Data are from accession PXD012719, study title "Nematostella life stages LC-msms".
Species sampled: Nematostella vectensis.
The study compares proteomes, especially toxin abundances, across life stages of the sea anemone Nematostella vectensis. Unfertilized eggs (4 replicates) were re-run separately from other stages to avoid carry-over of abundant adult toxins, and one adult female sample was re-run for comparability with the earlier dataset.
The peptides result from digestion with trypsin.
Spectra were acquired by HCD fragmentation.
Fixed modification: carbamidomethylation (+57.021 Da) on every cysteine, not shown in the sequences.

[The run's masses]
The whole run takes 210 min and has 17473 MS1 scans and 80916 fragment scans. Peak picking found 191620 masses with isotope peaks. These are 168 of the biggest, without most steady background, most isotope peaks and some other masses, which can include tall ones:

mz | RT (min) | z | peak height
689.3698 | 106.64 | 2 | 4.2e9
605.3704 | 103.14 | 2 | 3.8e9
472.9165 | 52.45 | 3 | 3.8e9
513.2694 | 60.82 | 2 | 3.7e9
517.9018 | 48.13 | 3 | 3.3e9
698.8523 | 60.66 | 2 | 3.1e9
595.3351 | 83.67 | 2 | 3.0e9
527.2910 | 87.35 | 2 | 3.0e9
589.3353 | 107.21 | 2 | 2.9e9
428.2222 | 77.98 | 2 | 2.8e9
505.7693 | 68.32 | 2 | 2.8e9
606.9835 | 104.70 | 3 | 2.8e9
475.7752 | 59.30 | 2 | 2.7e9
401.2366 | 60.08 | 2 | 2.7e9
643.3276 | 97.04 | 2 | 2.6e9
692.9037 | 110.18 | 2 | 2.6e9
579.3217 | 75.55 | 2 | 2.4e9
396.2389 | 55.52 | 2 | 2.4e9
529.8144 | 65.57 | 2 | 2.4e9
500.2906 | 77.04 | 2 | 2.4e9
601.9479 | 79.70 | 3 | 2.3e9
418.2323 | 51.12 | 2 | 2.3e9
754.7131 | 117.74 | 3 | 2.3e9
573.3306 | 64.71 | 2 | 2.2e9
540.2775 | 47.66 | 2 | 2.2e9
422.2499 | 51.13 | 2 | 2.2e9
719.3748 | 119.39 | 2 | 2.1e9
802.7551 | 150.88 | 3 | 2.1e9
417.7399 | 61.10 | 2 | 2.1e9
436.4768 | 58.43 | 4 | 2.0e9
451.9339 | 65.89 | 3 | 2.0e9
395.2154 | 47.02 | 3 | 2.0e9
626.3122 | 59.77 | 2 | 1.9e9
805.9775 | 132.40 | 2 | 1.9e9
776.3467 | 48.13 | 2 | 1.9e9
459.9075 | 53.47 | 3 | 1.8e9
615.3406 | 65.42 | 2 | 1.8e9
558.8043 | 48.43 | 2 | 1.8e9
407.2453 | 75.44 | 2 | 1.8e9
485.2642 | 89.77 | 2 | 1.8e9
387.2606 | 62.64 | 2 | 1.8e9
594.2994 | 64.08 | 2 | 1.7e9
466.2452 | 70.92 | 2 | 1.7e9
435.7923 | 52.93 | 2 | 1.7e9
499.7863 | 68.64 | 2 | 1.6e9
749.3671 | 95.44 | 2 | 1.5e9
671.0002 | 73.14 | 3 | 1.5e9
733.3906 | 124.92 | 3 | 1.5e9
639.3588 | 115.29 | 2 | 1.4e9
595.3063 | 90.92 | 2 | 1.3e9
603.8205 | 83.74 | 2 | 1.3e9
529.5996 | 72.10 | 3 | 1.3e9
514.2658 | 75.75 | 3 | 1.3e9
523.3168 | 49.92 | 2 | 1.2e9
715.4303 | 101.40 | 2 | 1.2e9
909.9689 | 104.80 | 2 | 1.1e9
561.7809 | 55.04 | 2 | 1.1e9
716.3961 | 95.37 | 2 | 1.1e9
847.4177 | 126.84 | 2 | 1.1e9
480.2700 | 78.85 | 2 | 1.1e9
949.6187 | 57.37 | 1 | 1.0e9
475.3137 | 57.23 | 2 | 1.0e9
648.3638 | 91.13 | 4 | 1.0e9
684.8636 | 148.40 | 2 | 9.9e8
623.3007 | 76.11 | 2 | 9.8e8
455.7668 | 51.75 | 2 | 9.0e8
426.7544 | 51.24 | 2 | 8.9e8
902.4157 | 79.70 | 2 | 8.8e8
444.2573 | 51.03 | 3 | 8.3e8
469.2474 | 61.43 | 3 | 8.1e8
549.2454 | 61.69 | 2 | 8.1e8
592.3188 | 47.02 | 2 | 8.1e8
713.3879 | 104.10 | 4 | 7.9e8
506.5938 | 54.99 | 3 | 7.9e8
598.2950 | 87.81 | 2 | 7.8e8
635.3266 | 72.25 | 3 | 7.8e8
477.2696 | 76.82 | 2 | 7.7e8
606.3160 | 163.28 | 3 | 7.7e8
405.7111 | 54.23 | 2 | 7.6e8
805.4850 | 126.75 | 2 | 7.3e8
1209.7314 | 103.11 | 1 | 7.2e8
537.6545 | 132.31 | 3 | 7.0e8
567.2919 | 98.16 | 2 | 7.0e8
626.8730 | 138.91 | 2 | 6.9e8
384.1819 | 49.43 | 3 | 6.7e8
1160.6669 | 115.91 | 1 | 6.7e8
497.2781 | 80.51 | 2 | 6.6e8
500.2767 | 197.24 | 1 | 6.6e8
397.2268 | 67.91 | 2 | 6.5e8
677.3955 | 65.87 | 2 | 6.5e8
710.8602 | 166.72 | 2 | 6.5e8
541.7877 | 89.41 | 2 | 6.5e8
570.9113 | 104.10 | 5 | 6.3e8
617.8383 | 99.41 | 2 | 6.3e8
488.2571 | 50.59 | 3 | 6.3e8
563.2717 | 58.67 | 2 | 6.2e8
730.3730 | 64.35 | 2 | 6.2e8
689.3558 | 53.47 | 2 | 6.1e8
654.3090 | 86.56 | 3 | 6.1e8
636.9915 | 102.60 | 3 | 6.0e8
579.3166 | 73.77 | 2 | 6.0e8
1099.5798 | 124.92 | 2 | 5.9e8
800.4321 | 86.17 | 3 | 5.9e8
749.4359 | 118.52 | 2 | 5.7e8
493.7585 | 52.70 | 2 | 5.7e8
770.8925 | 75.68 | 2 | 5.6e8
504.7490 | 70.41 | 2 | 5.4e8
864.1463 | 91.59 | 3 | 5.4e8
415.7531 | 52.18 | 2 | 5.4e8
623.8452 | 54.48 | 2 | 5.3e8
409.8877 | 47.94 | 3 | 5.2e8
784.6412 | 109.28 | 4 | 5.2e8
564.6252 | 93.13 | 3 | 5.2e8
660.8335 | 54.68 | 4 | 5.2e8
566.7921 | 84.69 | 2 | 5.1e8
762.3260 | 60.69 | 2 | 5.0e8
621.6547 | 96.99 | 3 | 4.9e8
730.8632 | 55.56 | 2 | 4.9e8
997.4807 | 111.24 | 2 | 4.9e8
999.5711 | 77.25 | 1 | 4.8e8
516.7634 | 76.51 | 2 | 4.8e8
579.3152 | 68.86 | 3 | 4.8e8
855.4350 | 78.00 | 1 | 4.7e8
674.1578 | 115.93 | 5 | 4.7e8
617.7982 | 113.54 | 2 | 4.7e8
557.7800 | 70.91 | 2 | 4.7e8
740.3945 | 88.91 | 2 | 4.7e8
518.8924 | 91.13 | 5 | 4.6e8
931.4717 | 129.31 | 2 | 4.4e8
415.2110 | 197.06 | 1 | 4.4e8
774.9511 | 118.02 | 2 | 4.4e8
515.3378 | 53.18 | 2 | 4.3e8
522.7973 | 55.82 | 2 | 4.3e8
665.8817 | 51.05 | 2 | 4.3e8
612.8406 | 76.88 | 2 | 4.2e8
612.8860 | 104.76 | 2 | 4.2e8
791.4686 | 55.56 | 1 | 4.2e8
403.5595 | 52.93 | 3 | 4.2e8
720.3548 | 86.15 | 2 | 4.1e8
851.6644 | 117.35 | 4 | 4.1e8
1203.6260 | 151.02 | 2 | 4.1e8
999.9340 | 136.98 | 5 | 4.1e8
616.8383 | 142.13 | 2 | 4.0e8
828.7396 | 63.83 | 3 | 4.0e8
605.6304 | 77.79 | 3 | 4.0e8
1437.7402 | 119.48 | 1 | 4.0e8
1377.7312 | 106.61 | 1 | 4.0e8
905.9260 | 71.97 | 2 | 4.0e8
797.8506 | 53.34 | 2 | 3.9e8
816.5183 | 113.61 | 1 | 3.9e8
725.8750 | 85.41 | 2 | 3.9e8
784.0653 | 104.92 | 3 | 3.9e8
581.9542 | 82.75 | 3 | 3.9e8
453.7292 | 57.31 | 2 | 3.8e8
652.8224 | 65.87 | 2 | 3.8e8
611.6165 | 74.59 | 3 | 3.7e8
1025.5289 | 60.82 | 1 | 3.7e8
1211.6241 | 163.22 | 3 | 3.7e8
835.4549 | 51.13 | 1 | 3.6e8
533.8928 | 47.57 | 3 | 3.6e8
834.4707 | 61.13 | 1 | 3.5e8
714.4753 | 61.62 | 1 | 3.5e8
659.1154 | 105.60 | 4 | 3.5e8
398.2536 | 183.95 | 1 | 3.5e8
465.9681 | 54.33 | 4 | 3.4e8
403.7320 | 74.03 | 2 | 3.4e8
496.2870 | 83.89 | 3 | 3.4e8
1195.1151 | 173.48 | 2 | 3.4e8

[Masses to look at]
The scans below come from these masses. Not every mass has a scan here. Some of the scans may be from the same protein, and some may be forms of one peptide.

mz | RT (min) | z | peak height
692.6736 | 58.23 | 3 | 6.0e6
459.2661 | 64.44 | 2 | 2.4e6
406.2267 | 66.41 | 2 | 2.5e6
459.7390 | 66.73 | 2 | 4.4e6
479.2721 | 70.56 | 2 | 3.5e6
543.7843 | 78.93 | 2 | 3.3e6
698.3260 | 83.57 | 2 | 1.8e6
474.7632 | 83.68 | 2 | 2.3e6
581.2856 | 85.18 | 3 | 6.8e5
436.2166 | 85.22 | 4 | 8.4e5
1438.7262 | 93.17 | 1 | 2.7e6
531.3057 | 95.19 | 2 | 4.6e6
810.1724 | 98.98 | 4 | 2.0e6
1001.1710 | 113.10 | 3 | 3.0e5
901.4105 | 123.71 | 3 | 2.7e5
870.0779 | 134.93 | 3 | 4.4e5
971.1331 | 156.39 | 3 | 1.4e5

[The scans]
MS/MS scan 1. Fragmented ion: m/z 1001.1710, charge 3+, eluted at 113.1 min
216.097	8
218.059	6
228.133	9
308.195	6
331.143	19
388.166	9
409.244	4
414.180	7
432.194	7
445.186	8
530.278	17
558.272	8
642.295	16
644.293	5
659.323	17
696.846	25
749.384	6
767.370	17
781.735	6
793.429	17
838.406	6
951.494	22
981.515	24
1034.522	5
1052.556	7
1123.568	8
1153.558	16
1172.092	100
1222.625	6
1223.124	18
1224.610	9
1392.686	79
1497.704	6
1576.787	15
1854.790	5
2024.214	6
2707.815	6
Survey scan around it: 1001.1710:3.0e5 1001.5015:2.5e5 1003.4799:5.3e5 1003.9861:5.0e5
Ions assigned: 793.429: y7; 981.515: y9; 1153.558: y11; 1224.610: y12; 1392.686: y14; 696.846: y14 2+; 1576.787: y16; 1123.568: y22 2+; 1172.092: y23 2+; 1222.625: y24 2+; 228.133: b2; 388.166: b3; 445.186: b4; 558.272: b5; 659.323: b6; 642.295: b6-NH3; 530.278: a5; 218.059: internal-CG; 308.195: internal-PPI; 331.143: internal-ICG; 409.244: internal-LTPP; 432.194: internal-CGLT; 1223.124: y24 2+ M+1
Hits:
  NICGLTPPITGWDALPAAGDTSPEAHLAR - strong
Protein: NACHT domain-containing protein (NEMVEDRAFT_v1g248679, A7T3U9)

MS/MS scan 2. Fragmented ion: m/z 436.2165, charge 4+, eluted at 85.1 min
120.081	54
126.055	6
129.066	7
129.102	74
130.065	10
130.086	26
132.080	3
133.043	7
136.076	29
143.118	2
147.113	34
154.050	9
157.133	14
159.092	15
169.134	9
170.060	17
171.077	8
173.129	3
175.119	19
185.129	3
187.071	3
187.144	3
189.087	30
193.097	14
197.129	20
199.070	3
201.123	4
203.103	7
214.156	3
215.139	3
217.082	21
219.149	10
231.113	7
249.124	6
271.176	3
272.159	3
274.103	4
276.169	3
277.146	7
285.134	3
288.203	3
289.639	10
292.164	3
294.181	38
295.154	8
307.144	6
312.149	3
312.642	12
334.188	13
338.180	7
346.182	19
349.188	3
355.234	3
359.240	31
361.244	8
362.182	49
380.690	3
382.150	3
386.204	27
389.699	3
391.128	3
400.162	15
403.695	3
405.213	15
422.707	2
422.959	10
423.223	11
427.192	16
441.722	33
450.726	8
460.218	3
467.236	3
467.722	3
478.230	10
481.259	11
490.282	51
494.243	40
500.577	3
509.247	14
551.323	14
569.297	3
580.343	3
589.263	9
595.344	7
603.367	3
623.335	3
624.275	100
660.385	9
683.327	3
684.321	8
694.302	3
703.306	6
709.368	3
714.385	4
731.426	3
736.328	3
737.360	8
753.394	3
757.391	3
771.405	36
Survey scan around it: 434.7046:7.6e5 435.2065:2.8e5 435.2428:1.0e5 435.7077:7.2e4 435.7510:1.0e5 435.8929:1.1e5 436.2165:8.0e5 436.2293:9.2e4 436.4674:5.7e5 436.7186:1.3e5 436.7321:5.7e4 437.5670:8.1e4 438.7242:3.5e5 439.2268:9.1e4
Ions assigned: 147.113: y1; 294.181: y2; 423.223: y3; 551.323: y4; 714.385: y5; 771.405: y6; 386.204: y6 2+; 450.726: y7 2+; 494.243: y8 2+; 500.577: y12 3+; 129.102: y1-H2O; 130.086: y1-NH3; 276.169: y2-H2O; 405.213: y3-H2O; 753.394: y6-H2O; 441.722: y7-H2O 2+; 362.182: b3-H2O; 509.247: b4-H2O; 624.275: b5-H2O; 312.642: b5-H2O 2+; 737.360: b6-H2O; 215.139: a2; 173.129: internal-LS-CO; 187.071: internal-EG; 189.087: internal-SE-CO; 199.070: internal-SE-H2O; 201.123: internal-LS; 217.082: internal-SE; 274.103: internal-SEG; 285.134: internal-HF; 292.164: internal-YK; 349.188: internal-GYK; 400.162: internal-HFD; 478.230: internal-EGYK; 120.081: immonium F; 136.076: immonium Y
Hits:
  EIHFDLSEGYKEFK - very strong
Protein: Decapping nuclease (NEMVEDRAFT_v1g143699, A7T2Z4)

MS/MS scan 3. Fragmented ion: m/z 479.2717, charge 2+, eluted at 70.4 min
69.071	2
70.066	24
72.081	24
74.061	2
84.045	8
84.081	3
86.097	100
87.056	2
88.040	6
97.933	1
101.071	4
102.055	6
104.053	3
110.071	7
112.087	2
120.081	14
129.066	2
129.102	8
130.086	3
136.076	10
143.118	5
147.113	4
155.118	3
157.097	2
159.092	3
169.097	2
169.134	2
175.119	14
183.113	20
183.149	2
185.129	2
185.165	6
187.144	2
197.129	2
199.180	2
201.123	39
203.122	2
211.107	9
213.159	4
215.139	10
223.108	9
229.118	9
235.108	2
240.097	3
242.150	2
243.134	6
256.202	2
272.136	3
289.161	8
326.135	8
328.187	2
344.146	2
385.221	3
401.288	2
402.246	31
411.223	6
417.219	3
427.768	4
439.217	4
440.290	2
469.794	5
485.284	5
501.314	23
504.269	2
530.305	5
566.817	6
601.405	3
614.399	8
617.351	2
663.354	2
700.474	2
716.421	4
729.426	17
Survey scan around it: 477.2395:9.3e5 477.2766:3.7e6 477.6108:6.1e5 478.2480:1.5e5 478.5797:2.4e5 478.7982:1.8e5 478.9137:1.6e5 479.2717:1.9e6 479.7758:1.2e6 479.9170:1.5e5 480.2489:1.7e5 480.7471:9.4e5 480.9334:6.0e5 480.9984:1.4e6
Ions assigned: 175.119: y1; 289.161: y2; 402.246: y3; 501.314: y4; 614.399: y5; 729.426: y6; 229.118: b2; 344.146: b3; 272.136: y2-NH3; 385.221: y3-NH3; 211.107: b2-H2O; 326.135: b3-H2O; 439.217: b4-H2O; 102.055: a1; 201.123: a2; 185.165: internal-LV-CO; 213.159: internal-LV; 328.187: internal-VDL; 440.290: internal-LVLN; 72.081: immonium V; 84.045: immonium E-H2O; 86.097: immonium L/I; 87.056: immonium N; 88.040: immonium D; 112.087: immonium R-NH3
Hits:
  EVDLVLNR - very strong
Protein: Dimethylglycine dehydrogenase, mitochondrial (NEMVEDRAFT_v1g243380, A7S7H8)

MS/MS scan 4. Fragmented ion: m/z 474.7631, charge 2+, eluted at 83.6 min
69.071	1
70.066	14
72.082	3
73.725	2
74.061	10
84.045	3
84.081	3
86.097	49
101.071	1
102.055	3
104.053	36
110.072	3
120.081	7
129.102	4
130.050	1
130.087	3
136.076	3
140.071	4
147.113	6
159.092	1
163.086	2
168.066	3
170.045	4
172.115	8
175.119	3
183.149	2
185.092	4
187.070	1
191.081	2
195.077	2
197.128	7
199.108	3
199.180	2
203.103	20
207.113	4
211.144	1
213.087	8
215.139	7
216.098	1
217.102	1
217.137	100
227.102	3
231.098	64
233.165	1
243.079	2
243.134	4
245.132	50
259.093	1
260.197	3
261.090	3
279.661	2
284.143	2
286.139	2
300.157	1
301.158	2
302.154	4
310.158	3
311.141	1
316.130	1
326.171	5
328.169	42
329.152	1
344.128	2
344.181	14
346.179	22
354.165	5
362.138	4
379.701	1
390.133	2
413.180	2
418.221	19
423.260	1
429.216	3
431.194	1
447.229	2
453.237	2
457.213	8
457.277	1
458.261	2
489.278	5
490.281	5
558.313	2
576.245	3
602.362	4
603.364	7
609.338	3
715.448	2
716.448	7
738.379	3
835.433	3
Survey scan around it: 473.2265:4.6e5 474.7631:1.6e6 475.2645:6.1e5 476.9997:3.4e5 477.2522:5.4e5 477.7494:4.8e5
Ions assigned: 147.113: y1; 260.197: y2; 423.260: y3; 609.338: y4; 738.379: y5; 835.433: y6; 418.221: y6 2+; 211.144: b2; 129.102: y1-H2O; 130.087: y1-NH3; 183.149: a2; 70.066: immonium P; 84.045: immonium E-H2O; 84.081: immonium K-NH3; 86.097: immonium L/I; 102.055: immonium E; 136.076: immonium Y; 159.092: immonium W
Hits:
  LPEWYIK - moderate
Protein: Decapping nuclease (NEMVEDRAFT_v1g143699, A7T2Z4), if the peptide is right

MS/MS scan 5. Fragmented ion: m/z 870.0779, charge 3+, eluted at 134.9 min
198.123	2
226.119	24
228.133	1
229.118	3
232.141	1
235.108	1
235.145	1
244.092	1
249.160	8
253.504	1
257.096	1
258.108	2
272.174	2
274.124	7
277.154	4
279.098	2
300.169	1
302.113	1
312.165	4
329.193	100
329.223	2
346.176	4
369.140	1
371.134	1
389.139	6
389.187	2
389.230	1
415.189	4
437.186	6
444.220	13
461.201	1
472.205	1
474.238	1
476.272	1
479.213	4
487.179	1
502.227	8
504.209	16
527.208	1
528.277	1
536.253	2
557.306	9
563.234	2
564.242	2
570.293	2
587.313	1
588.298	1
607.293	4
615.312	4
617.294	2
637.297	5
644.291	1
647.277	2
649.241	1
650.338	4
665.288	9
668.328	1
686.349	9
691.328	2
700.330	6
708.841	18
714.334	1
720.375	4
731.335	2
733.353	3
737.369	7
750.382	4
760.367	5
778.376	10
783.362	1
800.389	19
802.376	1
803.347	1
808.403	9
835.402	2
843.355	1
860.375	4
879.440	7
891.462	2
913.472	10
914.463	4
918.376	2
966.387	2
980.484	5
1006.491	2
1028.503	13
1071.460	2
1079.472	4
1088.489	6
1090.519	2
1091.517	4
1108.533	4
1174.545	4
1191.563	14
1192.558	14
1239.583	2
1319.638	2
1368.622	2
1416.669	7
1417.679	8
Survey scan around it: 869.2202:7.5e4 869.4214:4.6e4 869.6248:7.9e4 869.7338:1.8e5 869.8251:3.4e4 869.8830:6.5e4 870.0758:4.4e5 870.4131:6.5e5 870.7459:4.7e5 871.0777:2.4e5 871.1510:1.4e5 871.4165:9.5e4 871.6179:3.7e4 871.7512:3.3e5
Ions assigned: 232.141: y2; 329.193: y3; 444.220: y4; 557.306: y5; 686.349: y6; 800.389: y7; 913.472: y8; 1028.503: y9; 1191.563: y10; 1416.669: y12; 708.841: y12 2+; 277.154: b2; 479.213: b4; 665.288: b5; 778.376: b6; 891.462: b7; 1006.491: b8; 1192.558: b10; 312.165: y3-NH3; 783.362: y7-NH3; 700.330: y12-NH3 2+; 346.176: b3-H2O; 461.201: b4-H2O; 647.277: b5-H2O; 760.367: b6-H2O; 1174.545: b10-H2O; 249.160: a2; 637.297: a5; 750.382: a6; 198.123: internal-PQ-CO; 226.119: internal-PQ; 228.133: internal-LN; 229.118: internal-ID; 244.092: internal-NE; 272.174: internal-WI-CO; 279.098: internal-YD; 300.169: internal-WI; 302.113: internal-DW; 472.205: internal-DLNE; 502.227: internal-LSDW; 504.209: internal-PQYD; 617.294: internal-PQYDL; 731.335: internal-PQYDLN; 1417.679: y12 M+1
Hits:
  YLSDWIIDGEPQYDLNELDPGR - very strong
Protein: Dimethylglycine dehydrogenase, mitochondrial (NEMVEDRAFT_v1g243380, A7S7H8)

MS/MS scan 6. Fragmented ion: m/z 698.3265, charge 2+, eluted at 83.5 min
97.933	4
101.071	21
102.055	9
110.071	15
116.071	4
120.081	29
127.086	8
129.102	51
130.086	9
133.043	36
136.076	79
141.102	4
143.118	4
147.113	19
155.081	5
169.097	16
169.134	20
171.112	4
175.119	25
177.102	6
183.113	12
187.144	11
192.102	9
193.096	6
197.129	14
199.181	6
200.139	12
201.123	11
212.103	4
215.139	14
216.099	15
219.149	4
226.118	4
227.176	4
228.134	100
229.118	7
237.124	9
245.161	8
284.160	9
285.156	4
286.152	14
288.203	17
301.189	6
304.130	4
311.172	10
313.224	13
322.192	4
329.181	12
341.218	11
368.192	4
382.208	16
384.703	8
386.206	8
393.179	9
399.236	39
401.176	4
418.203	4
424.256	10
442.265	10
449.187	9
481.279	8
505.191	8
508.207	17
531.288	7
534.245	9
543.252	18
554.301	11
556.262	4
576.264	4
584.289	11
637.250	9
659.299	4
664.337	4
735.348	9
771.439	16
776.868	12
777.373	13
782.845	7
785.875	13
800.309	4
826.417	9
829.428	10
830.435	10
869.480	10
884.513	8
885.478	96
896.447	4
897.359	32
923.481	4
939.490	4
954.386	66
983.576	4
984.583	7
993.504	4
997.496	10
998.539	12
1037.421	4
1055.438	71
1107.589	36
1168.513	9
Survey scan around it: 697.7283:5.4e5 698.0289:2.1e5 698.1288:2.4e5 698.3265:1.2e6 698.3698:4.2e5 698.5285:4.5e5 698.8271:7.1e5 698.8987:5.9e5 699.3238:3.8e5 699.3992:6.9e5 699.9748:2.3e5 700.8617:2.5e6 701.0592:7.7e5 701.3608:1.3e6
Ions assigned: 147.113: y1; 393.179: y3; 508.207: y4; 637.250: y5; 800.309: y6; 897.359: y7; 449.187: y7 2+; 954.386: y8; 1055.438: y9; 1168.513: y10; 228.134: b3; 341.218: b4; 442.265: b5; 129.102: y1-H2O; 130.086: y1-NH3; 1037.421: y9-H2O; 424.256: b5-H2O; 481.279: b6-H2O; 200.139: a3; 313.224: a4; 505.191: internal-PYED; 102.055: immonium E; 136.076: immonium Y
Hits:
  GGLLTGPYEDMDK - very strong
Protein: Dimethylglycine dehydrogenase, mitochondrial (NEMVEDRAFT_v1g243380, A7S7H8)

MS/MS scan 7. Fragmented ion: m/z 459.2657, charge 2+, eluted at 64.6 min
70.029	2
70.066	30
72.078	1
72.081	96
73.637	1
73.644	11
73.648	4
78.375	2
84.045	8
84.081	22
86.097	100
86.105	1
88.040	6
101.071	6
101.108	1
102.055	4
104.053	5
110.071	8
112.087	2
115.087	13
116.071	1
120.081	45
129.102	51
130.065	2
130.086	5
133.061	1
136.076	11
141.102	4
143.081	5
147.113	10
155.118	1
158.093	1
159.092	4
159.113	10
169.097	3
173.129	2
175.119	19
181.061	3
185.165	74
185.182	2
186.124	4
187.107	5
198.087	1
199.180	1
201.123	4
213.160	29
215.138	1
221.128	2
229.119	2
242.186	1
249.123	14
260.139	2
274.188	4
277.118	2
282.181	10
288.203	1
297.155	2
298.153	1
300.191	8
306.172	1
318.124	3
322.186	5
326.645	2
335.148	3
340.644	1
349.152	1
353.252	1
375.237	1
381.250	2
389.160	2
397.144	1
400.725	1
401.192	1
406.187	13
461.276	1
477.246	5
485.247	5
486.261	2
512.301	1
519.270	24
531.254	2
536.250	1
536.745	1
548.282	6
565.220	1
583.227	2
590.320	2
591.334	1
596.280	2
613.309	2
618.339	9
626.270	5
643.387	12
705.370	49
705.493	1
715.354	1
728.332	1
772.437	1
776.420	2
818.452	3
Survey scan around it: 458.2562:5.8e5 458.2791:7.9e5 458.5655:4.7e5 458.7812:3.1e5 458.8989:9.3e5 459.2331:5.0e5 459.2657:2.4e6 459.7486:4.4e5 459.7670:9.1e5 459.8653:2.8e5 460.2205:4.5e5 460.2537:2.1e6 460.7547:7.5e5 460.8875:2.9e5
Ions assigned: 175.119: y1; 335.148: y2; 406.187: y3; 519.270: y4; 260.139: y4 2+; 618.339: y5; 705.370: y6; 818.452: y7; 213.160: b2; 300.191: b3; 158.093: y1-NH3; 318.124: y2-NH3; 389.160: y3-NH3; 400.725: y7-H2O 2+; 282.181: b3-H2O; 381.250: b4-H2O; 185.165: a2; 159.113: internal-SV-CO; 169.097: internal-SV-H2O; 173.129: internal-LS-CO; 187.107: internal-SV; 201.123: internal-LS; 72.081: immonium V; 86.097: immonium L/I; 112.087: immonium R-NH3
Hits:
  VLSVLACR - very strong
Protein: ethanolamine-phosphate cytidylyltransferase (NEMVEDRAFT_v1g175500, A7SY83)

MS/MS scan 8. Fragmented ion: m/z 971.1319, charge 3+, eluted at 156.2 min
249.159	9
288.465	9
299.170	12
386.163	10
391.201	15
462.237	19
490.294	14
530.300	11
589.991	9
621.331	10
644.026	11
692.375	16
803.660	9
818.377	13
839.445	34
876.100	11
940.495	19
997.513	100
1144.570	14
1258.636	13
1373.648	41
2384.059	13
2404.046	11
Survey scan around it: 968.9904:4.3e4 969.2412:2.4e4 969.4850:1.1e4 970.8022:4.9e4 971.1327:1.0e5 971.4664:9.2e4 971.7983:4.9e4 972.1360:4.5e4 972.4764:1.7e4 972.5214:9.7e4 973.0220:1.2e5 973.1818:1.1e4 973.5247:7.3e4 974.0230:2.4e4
Ions assigned: 490.294: y4; 621.331: y5; 692.375: y6; 839.445: y7; 940.495: y8; 997.513: y9; 1144.570: y10; 1258.636: y11; 1373.648: y12; 391.201: b3; 462.237: b4; 818.377: b7-NH3; 2404.046: b22-NH3; 249.159: a2; 299.170: internal-NAI
Hits:
  LYNAIMEAGQEFGIDNFGTFAMTTLR via the M+1 peak - strong
Protein: Dimethylglycine dehydrogenase, mitochondrial (NEMVEDRAFT_v1g243380, A7S7H8)

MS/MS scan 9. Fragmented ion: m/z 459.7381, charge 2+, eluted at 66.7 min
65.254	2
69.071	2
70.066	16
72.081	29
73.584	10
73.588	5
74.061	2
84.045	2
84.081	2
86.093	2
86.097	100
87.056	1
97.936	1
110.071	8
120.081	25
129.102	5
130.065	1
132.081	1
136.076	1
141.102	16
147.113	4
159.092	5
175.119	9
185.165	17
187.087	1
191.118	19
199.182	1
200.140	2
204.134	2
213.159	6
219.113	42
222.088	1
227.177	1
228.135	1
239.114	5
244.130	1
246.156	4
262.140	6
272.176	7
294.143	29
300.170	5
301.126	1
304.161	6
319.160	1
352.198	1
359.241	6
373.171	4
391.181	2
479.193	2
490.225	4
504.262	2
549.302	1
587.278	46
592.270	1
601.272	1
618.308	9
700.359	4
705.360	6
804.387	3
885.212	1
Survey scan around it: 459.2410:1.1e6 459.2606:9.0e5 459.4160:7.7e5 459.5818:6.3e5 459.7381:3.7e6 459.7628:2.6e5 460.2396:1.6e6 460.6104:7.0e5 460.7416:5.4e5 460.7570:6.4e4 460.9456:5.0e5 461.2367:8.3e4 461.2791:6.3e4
Ions assigned: 175.119: y1; 304.161: y2; 490.225: y4; 587.278: y5; 294.143: y5 2+; 700.359: y6; 219.113: b2; 191.118: a2; 70.066: immonium P; 84.045: immonium E-H2O; 86.097: immonium L/I; 120.081: immonium F
Hits:
  FALPGEER - very strong
Protein: Decapping nuclease (NEMVEDRAFT_v1g143699, A7T2Z4)

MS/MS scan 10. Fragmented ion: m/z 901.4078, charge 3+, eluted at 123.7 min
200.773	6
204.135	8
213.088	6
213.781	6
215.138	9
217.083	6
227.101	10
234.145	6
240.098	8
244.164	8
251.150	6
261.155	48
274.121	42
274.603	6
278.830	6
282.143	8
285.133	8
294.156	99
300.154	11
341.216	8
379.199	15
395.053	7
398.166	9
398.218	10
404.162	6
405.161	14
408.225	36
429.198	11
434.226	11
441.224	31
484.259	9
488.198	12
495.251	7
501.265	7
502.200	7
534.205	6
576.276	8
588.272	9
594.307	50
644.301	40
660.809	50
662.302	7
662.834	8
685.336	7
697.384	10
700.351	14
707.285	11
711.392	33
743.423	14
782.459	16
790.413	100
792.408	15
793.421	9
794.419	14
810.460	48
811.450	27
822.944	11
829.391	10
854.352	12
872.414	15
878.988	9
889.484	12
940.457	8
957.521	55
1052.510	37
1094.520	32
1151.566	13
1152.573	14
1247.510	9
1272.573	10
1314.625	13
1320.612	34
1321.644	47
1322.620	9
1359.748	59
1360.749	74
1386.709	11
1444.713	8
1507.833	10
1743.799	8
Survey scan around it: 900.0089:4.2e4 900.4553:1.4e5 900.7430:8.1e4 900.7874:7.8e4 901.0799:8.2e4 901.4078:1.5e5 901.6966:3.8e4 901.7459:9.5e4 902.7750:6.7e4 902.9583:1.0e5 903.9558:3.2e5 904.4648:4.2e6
Ions assigned: 204.135: y2; 261.155: y3; 408.225: y4; 594.307: y5; 794.419: y7; 1094.520: y10; 1320.612: y12; 660.809: y12 2+; 274.121: b2; 405.161: b3; 700.351: b6-H2O; 829.391: b7-H2O; 398.166: internal-PEGN
Hits:
  LCMLTVETTDTDPEGNESIWFGGK via the M+2 peak - strong
Protein: Dimethylglycine dehydrogenase, mitochondrial (NEMVEDRAFT_v1g243380, A7S7H8)

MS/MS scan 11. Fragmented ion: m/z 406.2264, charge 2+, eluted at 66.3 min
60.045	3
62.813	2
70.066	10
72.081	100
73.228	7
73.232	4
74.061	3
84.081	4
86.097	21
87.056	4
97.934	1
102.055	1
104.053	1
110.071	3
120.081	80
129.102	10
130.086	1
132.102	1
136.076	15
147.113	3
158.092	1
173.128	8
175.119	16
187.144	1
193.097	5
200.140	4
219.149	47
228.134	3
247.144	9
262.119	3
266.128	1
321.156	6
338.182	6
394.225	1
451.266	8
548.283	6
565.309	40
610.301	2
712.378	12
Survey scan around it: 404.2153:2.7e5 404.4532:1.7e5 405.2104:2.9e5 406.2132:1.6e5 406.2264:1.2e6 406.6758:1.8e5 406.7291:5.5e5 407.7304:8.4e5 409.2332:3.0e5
Ions assigned: 175.119: y1; 338.182: y2; 451.266: y3; 565.309: y5; 712.378: y6; 247.144: b2; 158.092: y1-NH3; 321.156: y2-NH3; 548.283: y5-NH3; 219.149: a2; 228.134: internal-GGI; 262.119: internal-FGG; 72.081: immonium V; 86.097: immonium L/I; 120.081: immonium F; 136.076: immonium Y
Hits:
  VFGGIYR - very strong
Protein: Uncharacterized protein (NEMVEDRAFT_v1g238906, A7RKB8)

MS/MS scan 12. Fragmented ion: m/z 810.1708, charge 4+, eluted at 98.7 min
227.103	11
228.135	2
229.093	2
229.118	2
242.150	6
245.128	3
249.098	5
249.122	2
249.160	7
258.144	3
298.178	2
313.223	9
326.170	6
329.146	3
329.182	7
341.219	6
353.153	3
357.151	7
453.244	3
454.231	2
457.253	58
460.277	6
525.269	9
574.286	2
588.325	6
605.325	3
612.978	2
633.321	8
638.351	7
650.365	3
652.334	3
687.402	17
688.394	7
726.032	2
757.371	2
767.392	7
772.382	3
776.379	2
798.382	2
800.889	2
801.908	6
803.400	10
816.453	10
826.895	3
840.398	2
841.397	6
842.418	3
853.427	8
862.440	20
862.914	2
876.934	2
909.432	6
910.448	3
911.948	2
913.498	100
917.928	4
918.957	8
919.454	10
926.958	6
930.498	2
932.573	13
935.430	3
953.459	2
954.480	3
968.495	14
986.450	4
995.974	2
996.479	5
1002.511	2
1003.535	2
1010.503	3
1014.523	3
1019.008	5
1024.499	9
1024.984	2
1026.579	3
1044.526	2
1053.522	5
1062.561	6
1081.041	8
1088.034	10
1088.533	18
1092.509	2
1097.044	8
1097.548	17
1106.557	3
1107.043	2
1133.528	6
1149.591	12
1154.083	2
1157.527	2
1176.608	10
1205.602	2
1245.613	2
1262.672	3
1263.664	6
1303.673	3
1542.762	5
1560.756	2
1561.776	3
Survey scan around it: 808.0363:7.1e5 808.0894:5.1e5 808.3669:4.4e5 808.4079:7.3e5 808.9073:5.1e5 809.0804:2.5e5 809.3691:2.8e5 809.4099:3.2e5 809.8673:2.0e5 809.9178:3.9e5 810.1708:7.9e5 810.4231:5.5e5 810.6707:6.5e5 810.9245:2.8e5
Ions assigned: 460.277: y4; 588.325: y5; 687.402: y6; 816.453: y7; 913.498: y8; 457.253: y8 2+; 1026.579: y9; 1154.083: y20 2+; 803.400: y21 3+; 242.150: b3; 341.219: b4; 633.321: b6; 930.498: b9; 853.427: b15 2+; 918.957: b16 2+; 612.978: b16 3+; 968.495: b17 2+; 1019.008: b18 2+; 258.144: y2-H2O; 910.448: b16-NH3 2+; 1010.503: b18-NH3 2+; 1053.522: b19-H2O 2+; 1097.044: b20-H2O 2+; 1097.548: b20-NH3 2+; 313.223: a4; 605.325: a6; 227.103: internal-PE; 228.135: internal-VQ; 229.118: internal-VE; 298.178: internal-PVT; 326.170: internal-PEV; 454.231: internal-PEVQ; 525.269: internal-PEVQA; 638.351: internal-PEVQAL; 776.379: internal-PIHHQY; 919.454: b16 2+ M+1
Hits:
  LAGVEYPVTPIHHQYMVTSSIPEVQALEK via the M+1 peak - very strong
Protein: Dimethylglycine dehydrogenase, mitochondrial (NEMVEDRAFT_v1g243380, A7S7H8)

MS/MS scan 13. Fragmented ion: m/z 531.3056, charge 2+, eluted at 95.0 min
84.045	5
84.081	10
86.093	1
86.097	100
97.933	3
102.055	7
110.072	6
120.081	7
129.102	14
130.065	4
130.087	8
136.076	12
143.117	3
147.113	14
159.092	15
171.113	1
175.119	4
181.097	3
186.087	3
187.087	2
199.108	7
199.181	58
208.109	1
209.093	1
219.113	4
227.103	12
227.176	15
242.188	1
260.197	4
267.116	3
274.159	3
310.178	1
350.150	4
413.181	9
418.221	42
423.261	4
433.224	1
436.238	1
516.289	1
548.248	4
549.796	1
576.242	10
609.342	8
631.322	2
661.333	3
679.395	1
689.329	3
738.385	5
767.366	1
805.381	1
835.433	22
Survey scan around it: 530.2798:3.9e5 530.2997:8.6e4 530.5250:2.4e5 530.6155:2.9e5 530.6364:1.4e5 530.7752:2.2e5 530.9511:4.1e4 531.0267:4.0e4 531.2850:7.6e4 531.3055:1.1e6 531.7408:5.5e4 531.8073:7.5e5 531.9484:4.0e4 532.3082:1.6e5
Ions assigned: 147.113: y1; 260.197: y2; 423.261: y3; 609.342: y4; 738.385: y5; 835.433: y6; 418.221: y6 2+; 227.176: b2; 129.102: y1-H2O; 130.087: y1-NH3; 242.188: y2-H2O; 199.181: a2; 199.108: internal-PE-CO; 209.093: internal-PE-H2O; 227.103: internal-PE; 350.150: internal-WY; 413.181: internal-PEW; 576.242: internal-PEWY; 689.329: internal-PEWYI; 84.045: immonium E-H2O; 84.081: immonium K-NH3; 86.097: immonium L/I; 102.055: immonium E; 136.076: immonium Y; 159.092: immonium W
Hits:
  LLPEWYIK - very strong
Protein: a variant or close relative of Decapping nuclease (NEMVEDRAFT_v1g143699, A7T2Z4)

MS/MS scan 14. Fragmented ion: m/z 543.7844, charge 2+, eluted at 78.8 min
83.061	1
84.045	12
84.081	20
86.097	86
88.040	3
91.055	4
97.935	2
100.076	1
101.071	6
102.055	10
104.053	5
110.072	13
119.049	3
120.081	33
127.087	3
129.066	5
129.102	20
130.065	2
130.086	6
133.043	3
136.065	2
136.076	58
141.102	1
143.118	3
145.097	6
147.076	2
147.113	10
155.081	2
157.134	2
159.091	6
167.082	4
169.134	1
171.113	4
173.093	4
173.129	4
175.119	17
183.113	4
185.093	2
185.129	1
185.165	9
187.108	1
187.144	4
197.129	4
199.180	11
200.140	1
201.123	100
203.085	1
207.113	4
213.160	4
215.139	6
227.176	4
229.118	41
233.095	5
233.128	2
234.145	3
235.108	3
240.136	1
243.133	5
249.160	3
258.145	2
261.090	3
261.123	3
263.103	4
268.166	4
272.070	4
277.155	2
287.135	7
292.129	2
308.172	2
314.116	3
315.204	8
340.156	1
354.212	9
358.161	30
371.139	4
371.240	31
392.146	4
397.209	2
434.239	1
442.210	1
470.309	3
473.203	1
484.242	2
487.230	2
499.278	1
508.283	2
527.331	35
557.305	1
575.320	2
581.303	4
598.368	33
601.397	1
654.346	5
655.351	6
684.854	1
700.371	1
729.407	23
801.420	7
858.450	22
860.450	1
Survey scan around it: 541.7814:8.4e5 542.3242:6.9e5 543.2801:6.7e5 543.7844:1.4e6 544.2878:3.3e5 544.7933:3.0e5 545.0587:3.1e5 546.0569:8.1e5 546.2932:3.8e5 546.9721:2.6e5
Ions assigned: 175.119: y1; 371.240: y3; 470.309: y4; 527.331: y5; 598.368: y6; 729.407: y7; 858.450: y8; 229.118: b2; 358.161: b3; 354.212: y3-NH3; 88.040: a1; 201.123: a2; 101.071: internal-AG-CO; 129.066: internal-AG; 169.134: internal-VP-CO; 197.129: internal-VP; 203.085: internal-MA; 215.139: internal-IE-CO; 233.095: internal-EM-CO; 243.133: internal-IE; 261.090: internal-EM; 84.045: immonium E-H2O; 86.097: immonium L/I; 102.055: immonium E; 104.053: immonium M
Hits:
  DIEMAGVPVR - very strong
Protein: Dimethylglycine dehydrogenase, mitochondrial (NEMVEDRAFT_v1g243380, A7S7H8)

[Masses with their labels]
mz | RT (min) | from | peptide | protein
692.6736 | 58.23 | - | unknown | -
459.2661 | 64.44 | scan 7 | VLSVLACR | ethanolamine-phosphate cytidylyltransferase (A7SY83)
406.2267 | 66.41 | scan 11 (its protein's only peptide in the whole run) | VFGGIYR | Uncharacterized protein (A7RKB8) (rests on one peptide)
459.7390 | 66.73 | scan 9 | FALPGEER | Decapping nuclease (A7T2Z4)
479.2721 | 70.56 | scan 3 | EVDLVLNR | Dimethylglycine dehydrogenase, mitochondrial (A7S7H8)
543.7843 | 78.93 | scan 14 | DIEMAGVPVR | Dimethylglycine dehydrogenase, mitochondrial (A7S7H8)
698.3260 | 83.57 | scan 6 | GGLLTGPYEDMDK | Dimethylglycine dehydrogenase, mitochondrial (A7S7H8)
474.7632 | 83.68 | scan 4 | LPEWYIK (uncertain) | Decapping nuclease (A7T2Z4), if the peptide is right
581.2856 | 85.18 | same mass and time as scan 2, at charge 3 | EIHFDLSEGYKEFK | Decapping nuclease (A7T2Z4)
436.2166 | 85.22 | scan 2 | EIHFDLSEGYKEFK | Decapping nuclease (A7T2Z4)
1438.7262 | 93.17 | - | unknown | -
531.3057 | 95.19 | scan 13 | LLPEWYIK | a variant or close relative of Decapping nuclease (A7T2Z4)
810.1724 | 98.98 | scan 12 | LAGVEYPVTPIHHQYMVTSSIPEVQALEK via the M+1 peak | Dimethylglycine dehydrogenase, mitochondrial (A7S7H8)
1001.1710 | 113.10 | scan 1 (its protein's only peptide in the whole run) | NICGLTPPITGWDALPAAGDTSPEAHLAR | NACHT domain-containing protein (A7T3U9) (rests on one peptide)
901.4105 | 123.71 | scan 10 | LCMLTVETTDTDPEGNESIWFGGK via the M+2 peak | Dimethylglycine dehydrogenase, mitochondrial (A7S7H8)
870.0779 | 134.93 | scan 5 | YLSDWIIDGEPQYDLNELDPGR | Dimethylglycine dehydrogenase, mitochondrial (A7S7H8)
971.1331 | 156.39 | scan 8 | LYNAIMEAGQEFGIDNFGTFAMTTLR via the M+1 peak | Dimethylglycine dehydrogenase, mitochondrial (A7S7H8)

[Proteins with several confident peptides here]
- Scans 2, 9 and 13: 3 peptides of Decapping nuclease (NEMVEDRAFT_v1g143699, A7T2Z4) or of its close relatives. Scan 4 may belong here too.
- Scans 3, 5, 6, 8, 10, 12 and 14: 7 peptides of Dimethylglycine dehydrogenase, mitochondrial (NEMVEDRAFT_v1g243380, A7S7H8). These scans cover residues 261-289, 308-320, 412-433, 523-530, 663-672, 696-721 and 774-797 of its 873 residues.